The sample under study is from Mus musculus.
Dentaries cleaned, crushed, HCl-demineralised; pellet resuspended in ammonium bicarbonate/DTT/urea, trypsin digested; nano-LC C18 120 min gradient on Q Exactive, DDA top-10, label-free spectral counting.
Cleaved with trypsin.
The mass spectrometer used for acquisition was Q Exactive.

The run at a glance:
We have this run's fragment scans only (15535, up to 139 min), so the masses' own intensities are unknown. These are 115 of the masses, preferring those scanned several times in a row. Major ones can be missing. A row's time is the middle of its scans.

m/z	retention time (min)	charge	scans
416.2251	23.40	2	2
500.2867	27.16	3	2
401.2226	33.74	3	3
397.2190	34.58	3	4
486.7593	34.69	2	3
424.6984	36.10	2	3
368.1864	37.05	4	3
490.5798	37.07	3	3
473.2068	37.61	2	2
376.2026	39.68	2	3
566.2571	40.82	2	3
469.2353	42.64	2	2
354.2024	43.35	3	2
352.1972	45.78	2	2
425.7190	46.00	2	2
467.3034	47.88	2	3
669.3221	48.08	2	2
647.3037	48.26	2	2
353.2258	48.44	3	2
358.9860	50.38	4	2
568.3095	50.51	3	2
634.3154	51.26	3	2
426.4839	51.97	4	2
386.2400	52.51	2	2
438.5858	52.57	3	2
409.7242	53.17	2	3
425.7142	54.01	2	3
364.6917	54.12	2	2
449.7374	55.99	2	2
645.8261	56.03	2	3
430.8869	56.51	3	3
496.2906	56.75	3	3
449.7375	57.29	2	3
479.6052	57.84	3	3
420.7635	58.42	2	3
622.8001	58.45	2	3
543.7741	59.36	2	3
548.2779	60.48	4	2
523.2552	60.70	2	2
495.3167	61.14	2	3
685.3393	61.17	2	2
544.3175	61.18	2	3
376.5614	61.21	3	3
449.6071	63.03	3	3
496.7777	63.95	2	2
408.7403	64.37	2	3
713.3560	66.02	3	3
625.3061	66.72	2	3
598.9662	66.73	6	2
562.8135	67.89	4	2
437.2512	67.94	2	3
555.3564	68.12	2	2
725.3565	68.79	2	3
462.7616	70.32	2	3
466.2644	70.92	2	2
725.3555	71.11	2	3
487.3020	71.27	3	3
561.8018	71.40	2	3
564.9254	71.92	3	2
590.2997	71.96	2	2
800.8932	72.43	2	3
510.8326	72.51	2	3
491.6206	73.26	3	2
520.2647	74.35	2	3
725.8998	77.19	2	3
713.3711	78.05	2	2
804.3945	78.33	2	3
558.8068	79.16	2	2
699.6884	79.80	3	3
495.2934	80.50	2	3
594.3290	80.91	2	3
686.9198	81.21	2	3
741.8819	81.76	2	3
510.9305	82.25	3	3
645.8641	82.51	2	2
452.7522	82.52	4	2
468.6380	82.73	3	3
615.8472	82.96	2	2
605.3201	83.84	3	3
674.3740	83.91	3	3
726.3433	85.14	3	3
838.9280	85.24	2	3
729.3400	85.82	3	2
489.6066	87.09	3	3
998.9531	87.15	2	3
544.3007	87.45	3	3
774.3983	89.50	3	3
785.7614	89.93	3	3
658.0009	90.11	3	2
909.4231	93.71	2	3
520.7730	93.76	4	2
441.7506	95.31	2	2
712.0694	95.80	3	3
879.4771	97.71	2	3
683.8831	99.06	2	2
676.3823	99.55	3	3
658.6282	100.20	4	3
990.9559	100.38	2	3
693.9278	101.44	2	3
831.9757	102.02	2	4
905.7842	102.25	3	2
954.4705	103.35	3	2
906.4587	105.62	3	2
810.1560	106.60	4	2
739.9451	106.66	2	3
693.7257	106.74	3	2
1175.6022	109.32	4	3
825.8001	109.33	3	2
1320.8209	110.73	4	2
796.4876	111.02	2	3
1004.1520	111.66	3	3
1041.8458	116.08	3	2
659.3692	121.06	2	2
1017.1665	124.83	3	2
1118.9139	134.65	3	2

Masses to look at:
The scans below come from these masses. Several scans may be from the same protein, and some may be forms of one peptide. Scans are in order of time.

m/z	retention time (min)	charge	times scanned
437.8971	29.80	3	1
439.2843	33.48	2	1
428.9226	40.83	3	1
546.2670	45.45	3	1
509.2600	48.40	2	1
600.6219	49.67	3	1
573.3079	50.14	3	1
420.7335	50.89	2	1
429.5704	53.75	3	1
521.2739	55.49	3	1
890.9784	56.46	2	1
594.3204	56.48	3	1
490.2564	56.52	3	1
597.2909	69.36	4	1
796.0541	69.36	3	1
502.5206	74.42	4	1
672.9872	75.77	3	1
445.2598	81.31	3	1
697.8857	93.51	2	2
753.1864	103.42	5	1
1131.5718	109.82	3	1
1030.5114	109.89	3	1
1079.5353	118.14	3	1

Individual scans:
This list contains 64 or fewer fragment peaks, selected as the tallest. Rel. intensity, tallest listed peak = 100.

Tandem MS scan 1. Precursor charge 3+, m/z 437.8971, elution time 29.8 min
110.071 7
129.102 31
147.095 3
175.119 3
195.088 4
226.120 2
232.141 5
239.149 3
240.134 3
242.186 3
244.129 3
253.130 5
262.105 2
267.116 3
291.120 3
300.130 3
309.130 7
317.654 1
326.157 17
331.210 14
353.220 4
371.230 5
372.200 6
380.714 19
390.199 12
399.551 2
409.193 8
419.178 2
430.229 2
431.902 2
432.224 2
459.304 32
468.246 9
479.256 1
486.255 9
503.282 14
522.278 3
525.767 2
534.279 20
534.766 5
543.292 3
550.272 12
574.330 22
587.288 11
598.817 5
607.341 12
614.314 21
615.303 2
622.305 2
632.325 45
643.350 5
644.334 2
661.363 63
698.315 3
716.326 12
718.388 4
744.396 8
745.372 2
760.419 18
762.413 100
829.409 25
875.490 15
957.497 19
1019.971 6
Best match: HGNQITSDKVGR
Estimated probability: 99%
Next best: -
Source protein: Fibromodulin (Fmod, P50608)
Annotated peaks: 110.071 -> imm H | 175.119 -> y1 | 195.088 -> b2 | 232.141 -> y2 | 244.129 -> int. DK | 291.120 -> b3-18 | 300.130 -> int. GNQ | 309.130 -> b3 | 317.654 -> b6-17^2 | 331.210 -> y3 | 419.178 -> b4-18 | 430.229 -> int. QITS | 432.224 -> precursor-17^3 | 459.304 -> y4 | 522.278 -> a5 | 550.272 -> b5 | 574.330 -> y5 | 643.350 -> y6-18 | 644.334 -> y6-17 | 661.363 -> y6 | 744.396 -> y7-18 | 762.413 -> y7 | 875.490 -> y8

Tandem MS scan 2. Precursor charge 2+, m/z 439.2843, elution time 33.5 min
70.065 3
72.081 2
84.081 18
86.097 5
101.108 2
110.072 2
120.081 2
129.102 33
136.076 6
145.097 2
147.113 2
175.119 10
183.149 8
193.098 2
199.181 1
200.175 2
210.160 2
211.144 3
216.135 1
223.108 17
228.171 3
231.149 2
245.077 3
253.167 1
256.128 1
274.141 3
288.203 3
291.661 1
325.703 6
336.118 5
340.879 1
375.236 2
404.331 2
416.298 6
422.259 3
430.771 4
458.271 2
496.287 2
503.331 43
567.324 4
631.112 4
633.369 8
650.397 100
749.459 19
Best match: KVFSKLR
Estimated probability: 99%
Next best: -
Source protein: Fibromodulin (Fmod, P50608)
Annotated peaks: 72.081 -> imm V | 84.081 -> imm K-17 | 86.097 -> imm L/I | 101.108 -> a1 | 120.081 -> imm F | 175.119 -> y1 | 200.175 -> a2 | 210.160 -> b2-18 | 211.144 -> b2-17 | 216.135 -> int. SK | 228.171 -> b2 | 288.203 -> y2 | 325.703 -> y5^2 | 375.236 -> b3 | 416.298 -> y3 | 430.771 -> precursor-17^2 | 503.331 -> y4 | 633.369 -> y5-17 | 650.397 -> y5 | 749.459 -> y6

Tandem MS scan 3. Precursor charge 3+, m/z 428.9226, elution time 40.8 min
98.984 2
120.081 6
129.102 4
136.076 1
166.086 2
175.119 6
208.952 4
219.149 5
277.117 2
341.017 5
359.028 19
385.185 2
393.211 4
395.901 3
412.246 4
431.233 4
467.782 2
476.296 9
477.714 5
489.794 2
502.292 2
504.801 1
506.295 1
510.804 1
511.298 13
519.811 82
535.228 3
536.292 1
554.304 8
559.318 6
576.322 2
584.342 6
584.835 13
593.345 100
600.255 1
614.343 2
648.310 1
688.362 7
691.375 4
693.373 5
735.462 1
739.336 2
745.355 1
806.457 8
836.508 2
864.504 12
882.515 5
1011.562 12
Best match: VFSKLRHLER
Estimated probability: 99%
Next best: -
Source protein: Fibromodulin (Fmod, P50608)
Annotated peaks: 120.081 -> imm F | 175.119 -> y1 | 219.149 -> a2 | 395.901 -> y9^3 | 412.246 -> y6^2 | 467.782 -> y7-17^2 | 476.296 -> y7^2 | 510.804 -> y8-18^2 | 511.298 -> y8-17^2 | 519.811 -> y8^2 | 536.292 -> y4-18 | 554.304 -> y4 | 584.342 -> y9-18^2 | 584.835 -> y9-17^2 | 593.345 -> y9^2 | 693.373 -> y5-17 | 806.457 -> y6-17

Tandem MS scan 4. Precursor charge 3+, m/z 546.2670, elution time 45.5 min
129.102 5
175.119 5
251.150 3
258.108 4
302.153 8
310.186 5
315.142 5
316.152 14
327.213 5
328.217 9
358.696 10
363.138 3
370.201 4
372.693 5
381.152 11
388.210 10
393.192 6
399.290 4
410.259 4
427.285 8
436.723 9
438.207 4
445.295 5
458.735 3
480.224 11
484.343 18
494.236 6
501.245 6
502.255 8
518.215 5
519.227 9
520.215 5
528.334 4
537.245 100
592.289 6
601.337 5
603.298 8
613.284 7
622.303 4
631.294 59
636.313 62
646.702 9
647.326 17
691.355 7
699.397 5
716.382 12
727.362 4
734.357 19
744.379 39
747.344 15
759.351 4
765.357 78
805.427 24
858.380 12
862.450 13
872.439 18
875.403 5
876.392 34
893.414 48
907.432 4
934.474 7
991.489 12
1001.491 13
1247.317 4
Best match: LHHNEIQEVGSSMR
Estimated probability: 99%
Next best: -
Source protein: Fibromodulin (Fmod, P50608)
Annotated peaks: 175.119 -> y1 | 251.150 -> b2 | 258.108 -> int. QE | 316.152 -> b5^2 | 363.138 -> int. HNE-18 | 370.201 -> b3-18 | 372.693 -> b6^2 | 381.152 -> int. HNE | 388.210 -> b3 | 393.192 -> y3 | 436.723 -> b7^2 | 438.207 -> y8-18^2 | 480.224 -> y4 | 494.236 -> int. HNEI | 501.245 -> b8^2 | 502.255 -> b4 | 518.215 -> int. HHNE | 520.215 -> y5-17 | 537.245 -> y5 | 603.298 -> a5 | 613.284 -> b5-18 | 631.294 -> b5 | 636.313 -> y6 | 716.382 -> a6 | 744.379 -> b6 | 747.344 -> y7-18 | 765.357 -> y7 | 872.439 -> b7 | 875.403 -> y8-18 | 876.392 -> y8-17 | 893.414 -> y8

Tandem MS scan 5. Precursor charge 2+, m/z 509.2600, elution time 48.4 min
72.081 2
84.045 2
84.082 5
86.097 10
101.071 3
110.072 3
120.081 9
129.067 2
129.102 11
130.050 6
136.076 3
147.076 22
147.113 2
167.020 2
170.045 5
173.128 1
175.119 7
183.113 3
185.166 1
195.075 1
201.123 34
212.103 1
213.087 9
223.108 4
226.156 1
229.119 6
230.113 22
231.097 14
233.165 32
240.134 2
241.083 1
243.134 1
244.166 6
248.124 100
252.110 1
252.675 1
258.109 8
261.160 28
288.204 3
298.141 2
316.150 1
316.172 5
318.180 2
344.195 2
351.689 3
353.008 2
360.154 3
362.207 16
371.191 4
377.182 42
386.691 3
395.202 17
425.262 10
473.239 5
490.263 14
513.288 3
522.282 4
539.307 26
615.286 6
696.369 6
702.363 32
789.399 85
Best match: DLSYNHLR
Estimated probability: 95%
Next best: -
Source protein: Fibromodulin (Fmod, P50608) (or a close relative)
Annotated peaks: 86.097 -> imm L/I | 110.072 -> imm H | 136.076 -> imm Y | 175.119 -> y1 | 201.123 -> a2 | 229.119 -> b2 | 288.204 -> y2 | 298.141 -> b3-18 | 316.150 -> b3 | 351.689 -> y5^2 | 386.691 -> y6-17^2 | 395.202 -> y6^2 | 425.262 -> y3 | 522.282 -> y4-17 | 539.307 -> y4 | 702.363 -> y5 | 789.399 -> y6

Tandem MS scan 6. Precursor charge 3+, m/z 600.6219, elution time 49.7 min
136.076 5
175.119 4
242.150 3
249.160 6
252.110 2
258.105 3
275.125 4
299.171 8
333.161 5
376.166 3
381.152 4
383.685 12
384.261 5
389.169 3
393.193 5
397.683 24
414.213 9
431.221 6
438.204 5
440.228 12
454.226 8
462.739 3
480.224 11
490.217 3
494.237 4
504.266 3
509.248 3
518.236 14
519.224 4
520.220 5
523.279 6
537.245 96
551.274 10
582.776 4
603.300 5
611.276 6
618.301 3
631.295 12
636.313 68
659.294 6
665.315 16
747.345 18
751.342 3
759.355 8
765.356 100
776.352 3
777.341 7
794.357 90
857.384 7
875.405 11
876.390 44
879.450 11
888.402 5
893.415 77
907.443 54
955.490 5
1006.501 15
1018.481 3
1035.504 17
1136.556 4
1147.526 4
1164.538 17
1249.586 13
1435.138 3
Against scan 4, this peptide measures about 163.06 Da heavier. The peaks in common include that scan's y1, y3, y4, y5, y6, y7 and y8. Shifted by that mass, divided by the ion's charge: scan 4's b2 to 414.213 (b3 here), b3 to 551.274 (b4 here), b4 to 665.315 (b5 here), b5 to 794.357 (b6 here), b5^2 to 397.683 (b6^2 here).
Best match: YLHHNEIQEVGSSMR
Estimated probability: 99%
Next best: -
Source protein: Fibromodulin (Fmod, P50608)
Annotated peaks: 136.076 -> imm Y | 175.119 -> y1 | 242.150 -> int. IQ | 249.160 -> a2 | 252.110 -> int. HN | 275.125 -> int. HH | 333.161 -> b5^2 | 376.166 -> y3-17 | 381.152 -> int. HNE | 389.169 -> b6-17^2 | 393.193 -> y3 | 397.683 -> b6^2 | 414.213 -> b3 | 438.204 -> y8-18^2 | 454.226 -> b7^2 | 480.224 -> y4 | 494.237 -> int. HNEI | 509.248 -> b8-18^2 | 520.220 -> y5-17 | 523.279 -> a4 | 537.245 -> y5 | 551.274 -> b4 | 582.776 -> b9^2 | 618.301 -> y6-18 | 636.313 -> y6 | 665.315 -> b5 | 747.345 -> y7-18 | 765.356 -> y7 | 776.352 -> b6-18 | 794.357 -> b6 | 875.405 -> y8-18 | 876.390 -> y8-17 | 879.450 -> a7 | 893.415 -> y8 | 907.443 -> b7 | 1006.501 -> y9 | 1018.481 -> b8-17 | 1035.504 -> b8 | 1136.556 -> a9 | 1147.526 -> b9-17 | 1164.538 -> b9 | 1249.586 -> y11

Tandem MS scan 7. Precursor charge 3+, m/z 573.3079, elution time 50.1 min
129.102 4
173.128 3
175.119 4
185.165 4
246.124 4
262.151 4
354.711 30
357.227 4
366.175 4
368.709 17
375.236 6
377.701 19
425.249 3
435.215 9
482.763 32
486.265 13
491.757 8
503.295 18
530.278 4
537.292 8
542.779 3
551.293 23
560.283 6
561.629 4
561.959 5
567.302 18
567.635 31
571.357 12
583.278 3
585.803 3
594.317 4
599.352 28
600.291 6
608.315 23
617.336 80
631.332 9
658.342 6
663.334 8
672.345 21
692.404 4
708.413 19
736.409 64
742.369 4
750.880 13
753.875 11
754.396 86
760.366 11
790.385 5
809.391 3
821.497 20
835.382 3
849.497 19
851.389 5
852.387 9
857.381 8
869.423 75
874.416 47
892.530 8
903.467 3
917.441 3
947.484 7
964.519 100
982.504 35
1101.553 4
Best match: SLRELHLDHNQISR
Estimated probability: 99%
Next best: -
Source protein: Fibromodulin (Fmod, P50608)
Annotated peaks: 173.128 -> a2 | 175.119 -> y1 | 262.151 -> y2 | 357.227 -> b3 | 366.175 -> int. HLD | 368.709 -> b6^2 | 375.236 -> y3 | 377.701 -> y6^2 | 425.249 -> b7^2 | 435.215 -> y7^2 | 482.763 -> b8^2 | 486.265 -> b4 | 491.757 -> y8^2 | 503.295 -> y4 | 542.779 -> b9-17^2 | 551.293 -> b9^2 | 560.283 -> y9^2 | 567.302 -> precursor-18^3 | 567.635 -> precursor-17^3 | 571.357 -> a5 | 599.352 -> b5 | 608.315 -> b10^2 | 617.336 -> y5 | 663.334 -> b11-18^2 | 672.345 -> b11^2 | 708.413 -> a6 | 736.409 -> b6 | 750.880 -> y12-17^2 | 754.396 -> y6 | 821.497 -> a7 | 849.497 -> b7 | 869.423 -> y7 | 964.519 -> b8 | 982.504 -> y8 | 1101.553 -> y9-18

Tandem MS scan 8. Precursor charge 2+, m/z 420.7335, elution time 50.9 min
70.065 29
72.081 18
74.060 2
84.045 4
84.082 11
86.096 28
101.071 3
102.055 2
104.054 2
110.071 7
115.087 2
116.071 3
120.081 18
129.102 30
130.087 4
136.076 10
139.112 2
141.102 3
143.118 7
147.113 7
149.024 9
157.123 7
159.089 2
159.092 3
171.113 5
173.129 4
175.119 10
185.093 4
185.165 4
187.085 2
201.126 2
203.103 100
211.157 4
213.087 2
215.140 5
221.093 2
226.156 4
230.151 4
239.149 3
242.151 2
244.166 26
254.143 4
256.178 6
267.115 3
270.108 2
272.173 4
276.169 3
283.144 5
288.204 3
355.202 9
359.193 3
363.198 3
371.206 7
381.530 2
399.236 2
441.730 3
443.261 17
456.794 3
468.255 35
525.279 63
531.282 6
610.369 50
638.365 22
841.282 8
Best match: RVPDGLPS
Estimated probability: 90%
Next best: -
Source protein: Fibromodulin (Fmod, P50608)
Annotated peaks: 70.065 -> imm P | 72.081 -> imm V | 86.096 -> imm L/I | 143.118 -> int. GL-28 | 171.113 -> int. GL | 185.093 -> y2-18 | 203.103 -> y2 | 213.087 -> int. PD | 239.149 -> b2-17 | 256.178 -> b2 | 270.108 -> int. PDG | 355.202 -> y4-18 | 468.255 -> b4 | 525.279 -> b5 | 610.369 -> a6 | 638.365 -> b6

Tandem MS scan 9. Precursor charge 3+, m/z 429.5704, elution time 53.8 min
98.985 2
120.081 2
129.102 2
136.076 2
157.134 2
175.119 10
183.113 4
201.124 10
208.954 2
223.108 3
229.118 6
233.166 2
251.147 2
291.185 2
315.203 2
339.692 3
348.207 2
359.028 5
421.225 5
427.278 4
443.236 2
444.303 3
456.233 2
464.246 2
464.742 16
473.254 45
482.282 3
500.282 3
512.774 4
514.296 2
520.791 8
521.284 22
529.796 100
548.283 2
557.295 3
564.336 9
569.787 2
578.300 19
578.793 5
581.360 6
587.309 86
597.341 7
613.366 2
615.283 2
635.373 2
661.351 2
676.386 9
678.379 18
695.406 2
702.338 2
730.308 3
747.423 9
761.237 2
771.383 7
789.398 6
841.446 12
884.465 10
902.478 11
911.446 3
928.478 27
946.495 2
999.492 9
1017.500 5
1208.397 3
Best match: LDLSYNHLRR
Estimated probability: 99%
Next best: -
Source protein: Fibromodulin (Fmod, P50608)
Annotated peaks: 136.076 -> imm Y | 175.119 -> y1 | 201.124 -> a2 | 229.118 -> b2 | 291.185 -> y4^2 | 339.692 -> y5-17^2 | 348.207 -> y5^2 | 421.225 -> y6-17^2 | 427.278 -> y3-17 | 444.303 -> y3 | 464.246 -> y7-18^2 | 464.742 -> y7-17^2 | 473.254 -> y7^2 | 520.791 -> y8-18^2 | 521.284 -> y8-17^2 | 529.796 -> y8^2 | 548.283 -> b9-17^2 | 564.336 -> y4-17 | 578.300 -> y9-18^2 | 578.793 -> y9-17^2 | 581.360 -> y4 | 587.309 -> y9^2 | 678.379 -> y5-17 | 695.406 -> y5 | 841.446 -> y6-17 | 928.478 -> y7-17

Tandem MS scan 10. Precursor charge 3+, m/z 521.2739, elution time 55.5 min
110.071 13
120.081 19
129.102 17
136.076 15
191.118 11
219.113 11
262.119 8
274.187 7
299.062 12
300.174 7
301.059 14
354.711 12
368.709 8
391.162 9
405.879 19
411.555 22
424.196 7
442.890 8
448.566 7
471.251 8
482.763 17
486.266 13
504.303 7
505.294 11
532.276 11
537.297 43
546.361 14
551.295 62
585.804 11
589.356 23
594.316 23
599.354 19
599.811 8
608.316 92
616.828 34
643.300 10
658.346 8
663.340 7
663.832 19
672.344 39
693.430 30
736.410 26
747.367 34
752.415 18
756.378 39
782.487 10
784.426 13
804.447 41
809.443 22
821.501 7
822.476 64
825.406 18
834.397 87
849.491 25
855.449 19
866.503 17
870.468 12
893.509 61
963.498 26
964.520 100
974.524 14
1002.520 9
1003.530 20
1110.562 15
Relative to scan 7, this peptide measures about 156.10 Da lighter. Shared peaks include scan 7's b6, b6^2, b7, b8, b8^2, b9^2, b10^2 and b11^2.
Best match: SLRELHLDHNQIS
Estimated probability: 99%
Next best: -
Source protein: Fibromodulin (Fmod, P50608)
Annotated peaks: 110.071 -> imm H | 368.709 -> b6^2 | 482.763 -> b8^2 | 486.266 -> b4 | 551.295 -> b9^2 | 599.354 -> b5 | 608.316 -> b10^2 | 663.340 -> b11-18^2 | 663.832 -> b11-17^2 | 672.344 -> b11^2 | 736.410 -> b6 | 821.501 -> a7 | 849.491 -> b7 | 964.520 -> b8

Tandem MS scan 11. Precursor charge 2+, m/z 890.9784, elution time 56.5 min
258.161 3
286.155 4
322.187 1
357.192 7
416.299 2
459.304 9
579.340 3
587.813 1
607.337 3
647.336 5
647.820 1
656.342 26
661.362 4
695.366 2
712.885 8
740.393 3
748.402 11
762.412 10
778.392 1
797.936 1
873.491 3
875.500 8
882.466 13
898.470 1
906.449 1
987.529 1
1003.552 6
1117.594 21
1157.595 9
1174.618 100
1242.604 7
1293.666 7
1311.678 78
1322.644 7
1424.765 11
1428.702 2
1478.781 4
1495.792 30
Relative to scan 1, this peptide measures about 469.27 Da heavier. The peaks in common include that scan's y4, y6, y7 and y8.
Best match: WVALHGNQITSDKVGR
Estimated probability: 99%
Next best: -
Source protein: Fibromodulin (Fmod, P50608)
Annotated peaks: 258.161 -> a2 | 286.155 -> b2 | 322.187 -> int. ALH | 357.192 -> b3 | 459.304 -> y4 | 579.340 -> a5 | 587.813 -> y11^2 | 607.337 -> b5 | 647.336 -> y12-18^2 | 656.342 -> y12^2 | 661.362 -> y6 | 712.885 -> y13^2 | 748.402 -> y14^2 | 762.412 -> y7 | 797.936 -> y15^2 | 875.500 -> y8 | 882.466 -> precursor-17^2 | 906.449 -> b8 | 1003.552 -> y9 | 1117.594 -> y10 | 1157.595 -> y11-17 | 1174.618 -> y11 | 1293.666 -> y12-18 | 1311.678 -> y12 | 1322.644 -> b12 | 1424.765 -> y13 | 1478.781 -> y14-17 | 1495.792 -> y14

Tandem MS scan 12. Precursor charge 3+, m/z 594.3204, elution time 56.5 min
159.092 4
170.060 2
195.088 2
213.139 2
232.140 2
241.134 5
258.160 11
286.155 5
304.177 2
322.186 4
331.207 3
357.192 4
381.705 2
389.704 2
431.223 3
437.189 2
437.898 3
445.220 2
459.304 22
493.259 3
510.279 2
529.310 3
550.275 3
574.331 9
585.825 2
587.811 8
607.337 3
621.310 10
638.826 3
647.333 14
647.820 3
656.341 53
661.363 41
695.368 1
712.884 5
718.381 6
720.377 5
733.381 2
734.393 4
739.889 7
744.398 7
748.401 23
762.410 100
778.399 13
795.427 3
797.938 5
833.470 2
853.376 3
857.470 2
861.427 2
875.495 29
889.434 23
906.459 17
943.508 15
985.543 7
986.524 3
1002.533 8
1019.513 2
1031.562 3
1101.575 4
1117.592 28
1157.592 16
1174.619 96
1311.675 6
The same neutral mass as scan 11, in a different charge state and at about the same time. The peaks in common include scan 11's y10, y11, y11^2, y12, y12^2, y13^2, y14^2 and y15^2.
Best match: WVALHGNQITSDKVGR
Estimated probability: 99%
Next best: -
Source protein: Fibromodulin (Fmod, P50608)
Annotated peaks: 159.092 -> imm W | 195.088 -> int. HG | 232.140 -> y2 | 258.160 -> a2 | 286.155 -> b2 | 322.186 -> int. ALH | 331.207 -> y3 | 357.192 -> b3 | 381.705 -> y7^2 | 389.704 -> b7^2 | 437.189 -> int. HGNQ | 445.220 -> b8-17^2 | 459.304 -> y4 | 510.279 -> b9^2 | 574.331 -> y5 | 587.811 -> y11^2 | 607.337 -> b5 | 647.333 -> y12-18^2 | 656.341 -> y12^2 | 661.363 -> y6 | 712.884 -> y13^2 | 739.889 -> y14-17^2 | 744.398 -> y7-18 | 748.401 -> y14^2 | 762.410 -> y7 | 778.399 -> b7 | 797.938 -> y15^2 | 875.495 -> y8 | 889.434 -> b8-17 | 906.459 -> b8 | 985.543 -> y9-18 | 986.524 -> y9-17 | 1117.592 -> y10 | 1157.592 -> y11-17 | 1174.619 -> y11 | 1311.675 -> y12

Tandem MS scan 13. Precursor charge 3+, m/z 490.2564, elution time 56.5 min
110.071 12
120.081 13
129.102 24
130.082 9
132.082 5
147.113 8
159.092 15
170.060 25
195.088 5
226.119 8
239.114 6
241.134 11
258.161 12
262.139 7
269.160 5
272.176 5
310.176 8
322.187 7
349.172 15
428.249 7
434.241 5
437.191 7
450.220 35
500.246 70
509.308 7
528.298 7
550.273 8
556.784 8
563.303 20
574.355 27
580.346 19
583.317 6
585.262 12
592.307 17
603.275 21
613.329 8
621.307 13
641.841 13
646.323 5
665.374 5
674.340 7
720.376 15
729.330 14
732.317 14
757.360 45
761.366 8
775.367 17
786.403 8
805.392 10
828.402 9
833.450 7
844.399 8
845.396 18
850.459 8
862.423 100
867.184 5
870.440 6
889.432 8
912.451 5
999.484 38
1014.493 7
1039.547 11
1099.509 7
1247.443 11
Relative to scan 12, the neutral mass is about 312.19 Da lighter. Shifted by that mass: that scan's y4 to 147.113 (y1 here), y5 to 262.139 (y2 here), y6 to 349.172 (y3 here), y7 to 450.220 (y4 here), y8 to 563.303 (y5 here).
Best match: WVALHGNQITSDK
Estimated probability: 99%
Next best: -
Source protein: Fibromodulin (Fmod, P50608)
Annotated peaks: 110.071 -> imm H | 129.102 -> y1-18 | 147.113 -> y1 | 159.092 -> imm W | 195.088 -> int. HG | 258.161 -> a2 | 262.139 -> y2 | 322.187 -> int. ALH | 349.172 -> y3 | 437.191 -> int. HGNQ | 450.220 -> y4 | 500.246 -> y9^2 | 556.784 -> y10^2 | 563.303 -> y5 | 592.307 -> y11^2 | 641.841 -> y12^2 | 674.340 -> y6-17 | 761.366 -> b7-17 | 845.396 -> y8-17 | 862.423 -> y8 | 889.432 -> b8-17 | 999.484 -> y9

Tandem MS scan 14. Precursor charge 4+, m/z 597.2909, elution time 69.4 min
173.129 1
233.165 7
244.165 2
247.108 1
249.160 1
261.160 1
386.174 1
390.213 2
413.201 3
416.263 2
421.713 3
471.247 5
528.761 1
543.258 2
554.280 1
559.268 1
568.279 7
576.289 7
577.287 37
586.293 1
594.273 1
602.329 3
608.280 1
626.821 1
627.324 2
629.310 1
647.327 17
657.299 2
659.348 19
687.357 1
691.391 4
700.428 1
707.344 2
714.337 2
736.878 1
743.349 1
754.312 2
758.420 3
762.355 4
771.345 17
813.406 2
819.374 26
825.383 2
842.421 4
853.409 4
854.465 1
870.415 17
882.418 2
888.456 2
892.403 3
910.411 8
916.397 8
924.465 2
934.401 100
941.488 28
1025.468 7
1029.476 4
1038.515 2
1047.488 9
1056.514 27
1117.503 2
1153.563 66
Best match: YLEHNNVYTVPDSYFRGSPK
Estimated probability: 99%
Next best: -
Source protein: Fibromodulin (Fmod, P50608)
Annotated peaks: 244.165 -> y2 | 249.160 -> a2 | 386.174 -> b6^2 | 413.201 -> int. TVPD | 471.247 -> y8^2 | 528.761 -> y9^2 | 543.258 -> b4 | 568.279 -> y10-18^2 | 577.287 -> y10^2 | 626.821 -> y11^2 | 627.324 -> y11^2 iso1 | 629.310 -> a5 | 657.299 -> b5 | 691.391 -> y6 | 714.337 -> b12-18^2 | 743.349 -> a6 | 754.312 -> b6-17 | 771.345 -> b6 | 842.421 -> a7 | 870.415 -> b7 | 924.465 -> y8-17 | 941.488 -> y8 | 1056.514 -> y9 | 1117.503 -> b9-17 | 1153.563 -> y10

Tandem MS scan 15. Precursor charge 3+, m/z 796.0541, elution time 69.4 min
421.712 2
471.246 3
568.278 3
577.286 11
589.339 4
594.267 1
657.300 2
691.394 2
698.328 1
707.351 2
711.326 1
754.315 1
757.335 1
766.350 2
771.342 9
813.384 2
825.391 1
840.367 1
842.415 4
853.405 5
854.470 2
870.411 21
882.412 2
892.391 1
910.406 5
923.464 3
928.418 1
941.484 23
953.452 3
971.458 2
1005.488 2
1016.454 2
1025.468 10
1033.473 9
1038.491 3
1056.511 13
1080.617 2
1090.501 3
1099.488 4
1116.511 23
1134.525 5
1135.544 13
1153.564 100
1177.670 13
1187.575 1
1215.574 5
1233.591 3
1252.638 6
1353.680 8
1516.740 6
The same neutral mass as scan 14, at another charge and at about the same time. The peaks in common include scan 14's b6, b7, y6, y8, y8^2, y9, y10 and y10^2.
Best match: YLEHNNVYTVPDSYFRGSPK
Estimated probability: 90%
Next best: -
Source protein: Fibromodulin (Fmod, P50608)
Annotated peaks: 471.246 -> y8^2 | 568.278 -> y10-18^2 | 577.286 -> y10^2 | 657.300 -> b5 | 691.394 -> y6 | 754.315 -> b6-17 | 766.350 -> int. PDSYFR | 771.342 -> b6 | 842.415 -> a7 | 870.411 -> b7 | 941.484 -> y8 | 1016.454 -> b8-17 | 1033.473 -> b8 | 1056.511 -> y9 | 1116.511 -> b9-18 | 1134.525 -> b9 | 1135.544 -> y10-18 | 1153.564 -> y10 | 1215.574 -> b10-18 | 1233.591 -> b10 | 1252.638 -> y11 | 1353.680 -> y12 | 1516.740 -> y13

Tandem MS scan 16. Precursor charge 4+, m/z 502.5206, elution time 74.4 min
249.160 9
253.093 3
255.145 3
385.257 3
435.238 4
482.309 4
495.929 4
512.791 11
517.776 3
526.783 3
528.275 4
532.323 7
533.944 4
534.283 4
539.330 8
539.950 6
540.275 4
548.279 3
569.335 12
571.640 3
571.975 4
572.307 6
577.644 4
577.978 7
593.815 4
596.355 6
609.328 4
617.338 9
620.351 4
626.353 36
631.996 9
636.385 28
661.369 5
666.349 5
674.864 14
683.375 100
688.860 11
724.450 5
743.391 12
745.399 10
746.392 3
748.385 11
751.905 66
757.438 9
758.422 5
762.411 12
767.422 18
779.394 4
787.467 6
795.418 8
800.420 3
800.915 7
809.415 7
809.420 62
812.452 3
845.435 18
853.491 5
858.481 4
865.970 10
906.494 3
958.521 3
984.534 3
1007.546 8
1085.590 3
Best match: LYLDHNNLTRMPGPLPR
Estimated probability: 99%
Next best: -
Source protein: Fibromodulin (Fmod, P50608)
Annotated peaks: 249.160 -> a2 | 253.093 -> int. DH | 255.145 -> y2-17 | 385.257 -> y3 | 482.309 -> y4 | 512.791 -> y9^2 | 539.330 -> y5 | 539.950 -> y14^3 | 569.335 -> y10^2 | 577.644 -> y15^3 | 577.978 -> y15^3 iso1 | 626.353 -> y11^2 | 631.996 -> y16^3 | 636.385 -> y6 | 674.864 -> y12-17^2 | 683.375 -> y12^2 | 743.391 -> y13-17^2 | 751.905 -> y13^2 | 767.422 -> y7 | 800.420 -> y14-18^2 | 800.915 -> y14-17^2 | 809.420 -> y14^2 | 865.970 -> y15^2 | 906.494 -> y8-17 | 1007.546 -> y9-17

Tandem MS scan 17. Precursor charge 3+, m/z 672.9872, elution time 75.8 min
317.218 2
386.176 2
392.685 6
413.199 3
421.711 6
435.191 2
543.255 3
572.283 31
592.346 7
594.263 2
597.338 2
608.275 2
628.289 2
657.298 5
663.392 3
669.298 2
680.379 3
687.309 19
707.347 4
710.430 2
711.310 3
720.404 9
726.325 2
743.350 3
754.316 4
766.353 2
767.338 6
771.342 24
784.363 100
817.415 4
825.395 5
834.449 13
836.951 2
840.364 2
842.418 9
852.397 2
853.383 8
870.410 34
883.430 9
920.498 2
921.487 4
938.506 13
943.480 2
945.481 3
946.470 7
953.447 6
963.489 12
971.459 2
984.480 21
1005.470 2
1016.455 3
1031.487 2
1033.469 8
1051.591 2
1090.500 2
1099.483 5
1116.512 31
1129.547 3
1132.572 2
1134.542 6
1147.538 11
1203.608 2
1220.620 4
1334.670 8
Compared with scan 14, this peptide measures about 369.19 Da lighter. Shared peaks include scan 14's b4, b5, b6, b6^2 and b7. Moved by the same mass, divided by the ion's charge: that scan's y8 to 572.283 (y4 here), y9 to 687.309 (y5 here), y10 to 784.363 (y6 here), y10^2 to 392.685 (y6^2 here).
Best match: YLEHNNVYTVPDSYFR
Estimated probability: 99%
Next best: -
Source protein: Fibromodulin (Fmod, P50608)
Annotated peaks: 386.176 -> b6^2 | 392.685 -> y6^2 | 543.255 -> b4 | 572.283 -> y4 | 657.298 -> b5 | 669.298 -> y5-18 | 687.309 -> y5 | 743.350 -> a6 | 754.316 -> b6-17 | 766.353 -> y6-18 | 767.338 -> y6-17 | 771.342 -> b6 | 784.363 -> y6 | 842.418 -> a7 | 852.397 -> b7-18 | 853.383 -> b7-17 | 870.410 -> b7 | 883.430 -> y7 | 984.480 -> y8 | 1016.455 -> b8-17 | 1033.469 -> b8 | 1116.512 -> b9-18 | 1147.538 -> y9

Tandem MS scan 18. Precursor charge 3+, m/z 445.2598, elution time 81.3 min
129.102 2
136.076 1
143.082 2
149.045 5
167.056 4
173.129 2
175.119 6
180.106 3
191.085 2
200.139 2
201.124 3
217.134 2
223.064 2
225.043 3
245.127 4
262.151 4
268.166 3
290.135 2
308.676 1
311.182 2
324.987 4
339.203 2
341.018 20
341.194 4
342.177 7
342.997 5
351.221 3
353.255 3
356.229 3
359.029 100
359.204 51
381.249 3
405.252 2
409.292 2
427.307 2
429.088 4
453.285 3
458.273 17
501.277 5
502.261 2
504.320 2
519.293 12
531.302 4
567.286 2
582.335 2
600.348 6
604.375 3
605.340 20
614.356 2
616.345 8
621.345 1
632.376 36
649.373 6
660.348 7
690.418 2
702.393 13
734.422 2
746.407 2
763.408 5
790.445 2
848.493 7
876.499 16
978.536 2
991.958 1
Best match: NLKYLPFVPSR
Estimated probability: 99%
Next best: -
Source protein: Fibromodulin (Fmod, P50608)
Annotated peaks: 136.076 -> imm Y | 175.119 -> y1 | 180.106 -> y3^2 | 200.139 -> a2 | 245.127 -> y2-17 | 262.151 -> y2 | 339.203 -> b3-17 | 341.194 -> y3-18 | 342.177 -> y3-17 | 356.229 -> b3 | 359.204 -> y3 | 405.252 -> int. LKY | 458.273 -> y4 | 501.277 -> b4-18 | 502.261 -> b4-17 | 519.293 -> b4 | 605.340 -> y5 | 632.376 -> b5 | 702.393 -> y6 | 876.499 -> b7 | 978.536 -> y8

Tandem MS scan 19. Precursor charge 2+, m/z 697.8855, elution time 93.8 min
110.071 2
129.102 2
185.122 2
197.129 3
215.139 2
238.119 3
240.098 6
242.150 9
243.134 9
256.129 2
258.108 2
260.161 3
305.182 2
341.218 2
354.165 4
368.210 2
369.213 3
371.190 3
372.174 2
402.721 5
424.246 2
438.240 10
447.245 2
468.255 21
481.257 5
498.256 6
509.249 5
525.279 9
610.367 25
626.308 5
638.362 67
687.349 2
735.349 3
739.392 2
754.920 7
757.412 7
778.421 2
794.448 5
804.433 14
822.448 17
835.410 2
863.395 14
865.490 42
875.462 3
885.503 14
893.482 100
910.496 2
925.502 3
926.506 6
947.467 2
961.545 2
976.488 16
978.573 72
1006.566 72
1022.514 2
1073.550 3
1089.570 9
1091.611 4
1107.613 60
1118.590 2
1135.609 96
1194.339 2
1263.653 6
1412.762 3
Relative to scan 8, the neutral mass is about 554.30 Da heavier. Recurring here: scan 8's b4, b5 and b6. Moved by the same mass: that scan's y2 to 757.412 (y7 here).
Best match: RVPDGLPSALEQL
Estimated probability: 99%
Next best: -
Source protein: Fibromodulin (Fmod, P50608)
Annotated peaks: 197.129 -> int. VP | 238.119 -> int. PSA-18 | 240.098 -> int. EQ-18 | 242.150 -> y2-18 | 243.134 -> y2-17 | 256.129 -> int. PSA | 258.108 -> int. EQ | 260.161 -> y2 | 368.210 -> b7^2 | 369.213 -> int. LPSA | 371.190 -> y3-18 | 372.174 -> y3-17 | 402.721 -> b8-18^2 | 438.240 -> b9-18^2 | 447.245 -> b9^2 | 468.255 -> b4 | 498.256 -> int. PSALE | 525.279 -> b5 | 610.367 -> a6 | 638.362 -> b6 | 739.392 -> y7-18 | 757.412 -> y7 | 794.448 -> a8 | 804.433 -> b8-18 | 822.448 -> b8 | 865.490 -> a9 | 893.482 -> b9 | 978.573 -> a10 | 1006.566 -> b10 | 1107.613 -> a11 | 1118.590 -> b11-17 | 1135.609 -> b11

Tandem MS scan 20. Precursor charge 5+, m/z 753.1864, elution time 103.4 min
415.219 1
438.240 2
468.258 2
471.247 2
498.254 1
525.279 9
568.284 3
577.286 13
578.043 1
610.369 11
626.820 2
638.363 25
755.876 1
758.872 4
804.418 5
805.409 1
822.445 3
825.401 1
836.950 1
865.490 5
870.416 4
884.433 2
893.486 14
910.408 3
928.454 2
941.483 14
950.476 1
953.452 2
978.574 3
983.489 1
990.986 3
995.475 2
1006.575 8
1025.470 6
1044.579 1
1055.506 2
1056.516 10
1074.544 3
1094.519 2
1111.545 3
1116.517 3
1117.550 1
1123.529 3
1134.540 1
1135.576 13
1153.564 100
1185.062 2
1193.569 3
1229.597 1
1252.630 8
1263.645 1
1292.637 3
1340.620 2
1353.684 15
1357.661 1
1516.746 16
Compared with scan 15, the neutral mass is about 1375.76 Da heavier. Recurring here: scan 15's y8, y8^2, y9, y10, y10^2, y11, y12 and y13.
Best match: RVPDGLPSALEQLYLEHNNVYTVPDSYFRGSPK
Estimated probability: 99%
Next best: -
Source protein: Fibromodulin (Fmod, P50608)
Annotated peaks: 438.240 -> b9-18^2 | 468.258 -> b4 | 471.247 -> y8^2 | 498.254 -> int. PSALE | 525.279 -> b5 | 568.284 -> y10-18^2 | 577.286 -> y10^2 | 610.369 -> a6 | 626.820 -> y11^2 | 638.363 -> b6 | 758.872 -> y13^2 | 822.445 -> b8 | 865.490 -> a9 | 893.486 -> b9 | 941.483 -> y8 | 978.574 -> a10 | 990.986 -> y17^2 | 1006.575 -> b10 | 1055.506 -> y18^2 | 1056.516 -> y9 | 1153.564 -> y10 | 1185.062 -> y20-17^2 | 1193.569 -> y20^2 | 1252.630 -> y11 | 1353.684 -> y12 | 1516.746 -> y13

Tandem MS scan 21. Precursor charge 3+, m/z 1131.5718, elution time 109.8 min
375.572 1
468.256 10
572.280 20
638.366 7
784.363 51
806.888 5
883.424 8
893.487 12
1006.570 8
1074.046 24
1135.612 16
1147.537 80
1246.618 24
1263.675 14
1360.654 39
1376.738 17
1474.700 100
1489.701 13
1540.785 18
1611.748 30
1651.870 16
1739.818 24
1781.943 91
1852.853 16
Relative to scan 20, the neutral mass is about 369.20 Da lighter. Shared peaks include that scan's b4, b6, b9 and b10. Moved by the same mass: scan 20's y8 to 572.280 (y4 here), y10 to 784.363 (y6 here), y11 to 883.424 (y7 here), y13 to 1147.537 (y9 here).
Best match: RVPDGLPSALEQLYLEHNNVYTVPDSYFR
Estimated probability: 99%
Next best: -
Source protein: Fibromodulin (Fmod, P50608)
Annotated peaks: 468.256 -> b4 | 572.280 -> y4 | 638.366 -> b6 | 784.363 -> y6 | 883.424 -> y7 | 893.487 -> b9 | 1006.570 -> b10 | 1074.046 -> b19^2 | 1135.612 -> b11 | 1147.537 -> y9 | 1246.618 -> y10 | 1263.675 -> b12 | 1360.654 -> y11 | 1376.738 -> b13 | 1474.700 -> y12 | 1611.748 -> y13 | 1781.943 -> b16

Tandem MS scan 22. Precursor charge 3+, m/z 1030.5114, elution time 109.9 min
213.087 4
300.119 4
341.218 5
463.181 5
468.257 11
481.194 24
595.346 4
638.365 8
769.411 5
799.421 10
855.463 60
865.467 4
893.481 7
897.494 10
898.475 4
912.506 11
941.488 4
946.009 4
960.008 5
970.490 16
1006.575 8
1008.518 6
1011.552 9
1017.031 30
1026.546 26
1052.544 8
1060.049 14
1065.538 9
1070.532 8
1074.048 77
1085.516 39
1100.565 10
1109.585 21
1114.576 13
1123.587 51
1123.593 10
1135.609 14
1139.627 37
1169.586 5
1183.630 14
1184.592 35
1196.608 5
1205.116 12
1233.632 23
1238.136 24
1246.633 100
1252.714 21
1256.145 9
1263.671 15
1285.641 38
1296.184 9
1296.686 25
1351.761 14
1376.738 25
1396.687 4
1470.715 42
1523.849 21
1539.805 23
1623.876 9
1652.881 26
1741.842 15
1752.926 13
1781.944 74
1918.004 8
Relative to scan 21, the neutral mass is about 303.18 Da lighter. Recurring here: that scan's b6, b9, b10, b11, b12, b13, b16 and b19^2. Moved by the same mass: scan 21's y6 to 481.194 (y4 here).
Best match: RVPDGLPSALEQLYLEHNNVYTVPDSY
Estimated probability: 99%
Next best: -
Source protein: Fibromodulin (Fmod, P50608)
Annotated peaks: 213.087 -> int. PD | 300.119 -> int. PDS | 463.181 -> y4-18 | 468.257 -> b4 | 481.194 -> y4 | 638.365 -> b6 | 893.481 -> b9 | 960.008 -> b17^2 | 1006.575 -> b10 | 1008.518 -> b18-17^2 | 1017.031 -> b18^2 | 1065.538 -> b19-17^2 | 1074.048 -> b19^2 | 1114.576 -> b20-18^2 | 1123.587 -> b20^2 | 1135.609 -> b11 | 1196.608 -> b21-17^2 | 1205.116 -> b21^2 | 1246.633 -> b12-17 | 1263.671 -> b12 | 1296.184 -> b23-18^2 | 1296.686 -> b23-18^2 iso1 | 1376.738 -> b13 | 1539.805 -> b14 | 1652.881 -> b15 | 1781.944 -> b16

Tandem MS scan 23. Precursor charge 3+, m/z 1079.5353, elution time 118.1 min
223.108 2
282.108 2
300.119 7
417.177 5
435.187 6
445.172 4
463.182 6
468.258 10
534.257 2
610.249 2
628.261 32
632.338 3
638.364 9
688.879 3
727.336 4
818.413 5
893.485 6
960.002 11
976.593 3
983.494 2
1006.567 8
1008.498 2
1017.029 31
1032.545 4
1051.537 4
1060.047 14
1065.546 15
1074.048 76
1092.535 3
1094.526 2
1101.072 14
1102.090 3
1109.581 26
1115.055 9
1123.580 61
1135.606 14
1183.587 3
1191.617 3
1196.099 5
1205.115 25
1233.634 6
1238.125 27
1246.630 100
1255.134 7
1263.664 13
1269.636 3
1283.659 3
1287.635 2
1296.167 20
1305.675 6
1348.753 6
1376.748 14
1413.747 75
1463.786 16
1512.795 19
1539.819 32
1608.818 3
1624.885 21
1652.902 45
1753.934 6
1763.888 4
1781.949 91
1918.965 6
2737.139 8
Against scan 22, this peptide measures about 147.07 Da heavier. Recurring here: that scan's b14, b15, b16, b17^2, b18^2, b19^2, b20^2 and b21^2. Shifted by that mass: scan 22's y4 to 628.261 (y5 here).
Best match: RVPDGLPSALEQLYLEHNNVYTVPDSYF
Estimated probability: 99%
Next best: -
Source protein: Fibromodulin (Fmod, P50608)
Annotated peaks: 282.108 -> int. PDS-18 | 300.119 -> int. PDS | 463.182 -> int. PDSY | 468.258 -> b4 | 534.257 -> int. EQLY | 610.249 -> y5-18 | 628.261 -> y5 | 632.338 -> b12^2 | 638.364 -> b6 | 688.879 -> b13^2 | 727.336 -> y6 | 893.485 -> b9 | 960.002 -> b17^2 | 1006.567 -> b10 | 1017.029 -> b18^2 | 1065.546 -> b19-17^2 | 1074.048 -> b19^2 | 1115.055 -> b20-17^2 | 1123.580 -> b20^2 | 1135.606 -> b11 | 1196.099 -> b21-18^2 | 1205.115 -> b21^2 | 1246.630 -> b12-17 | 1263.664 -> b12 | 1296.167 -> b23-18^2 | 1348.753 -> a13 | 1376.748 -> b13 | 1539.819 -> b14 | 1652.902 -> b15 | 1781.949 -> b16

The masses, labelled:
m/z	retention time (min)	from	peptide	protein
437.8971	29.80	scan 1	HGNQITSDKVGR	Fmod
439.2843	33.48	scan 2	KVFSKLR	Fmod
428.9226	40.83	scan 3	VFSKLRHLER	Fmod
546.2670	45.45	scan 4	LHHNEIQEVGSSMR	Fmod
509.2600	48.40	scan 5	DLSYNHLR	Fmod (or a close relative)
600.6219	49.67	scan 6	YLHHNEIQEVGSSMR	Fmod
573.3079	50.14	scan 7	SLRELHLDHNQISR	Fmod
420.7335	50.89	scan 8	RVPDGLPS	Fmod
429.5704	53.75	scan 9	LDLSYNHLRR	Fmod
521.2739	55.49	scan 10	SLRELHLDHNQIS	Fmod
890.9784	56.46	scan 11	WVALHGNQITSDKVGR	Fmod
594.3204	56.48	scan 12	WVALHGNQITSDKVGR	Fmod
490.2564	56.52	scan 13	WVALHGNQITSDK	Fmod
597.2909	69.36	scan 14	YLEHNNVYTVPDSYFRGSPK	Fmod
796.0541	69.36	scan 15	YLEHNNVYTVPDSYFRGSPK	Fmod
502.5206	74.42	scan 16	LYLDHNNLTRMPGPLPR	Fmod
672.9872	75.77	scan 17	YLEHNNVYTVPDSYFR	Fmod
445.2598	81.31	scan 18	NLKYLPFVPSR	Fmod
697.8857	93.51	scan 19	RVPDGLPSALEQL	Fmod
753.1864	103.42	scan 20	RVPDGLPSALEQLYLEHNNVYTVPDSYFRGSPK	Fmod
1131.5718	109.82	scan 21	RVPDGLPSALEQLYLEHNNVYTVPDSYFR	Fmod
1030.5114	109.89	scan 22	RVPDGLPSALEQLYLEHNNVYTVPDSY	Fmod
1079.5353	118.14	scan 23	RVPDGLPSALEQLYLEHNNVYTVPDSYF	Fmod

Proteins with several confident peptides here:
- Scans 1, 2, 3, 4, 5, 6, 7, 8, 9, 10, 11, 12, 13, 14, 15, 16, 17, 18, 19, 20, 21, 22 and 23: 21 peptides of Fibromodulin (Fmod, P50608). These scans cover residues 96-106, 133-190, 206-220 and 228-269 of its 376 residues. 1 of the peptides could also come from a close relative.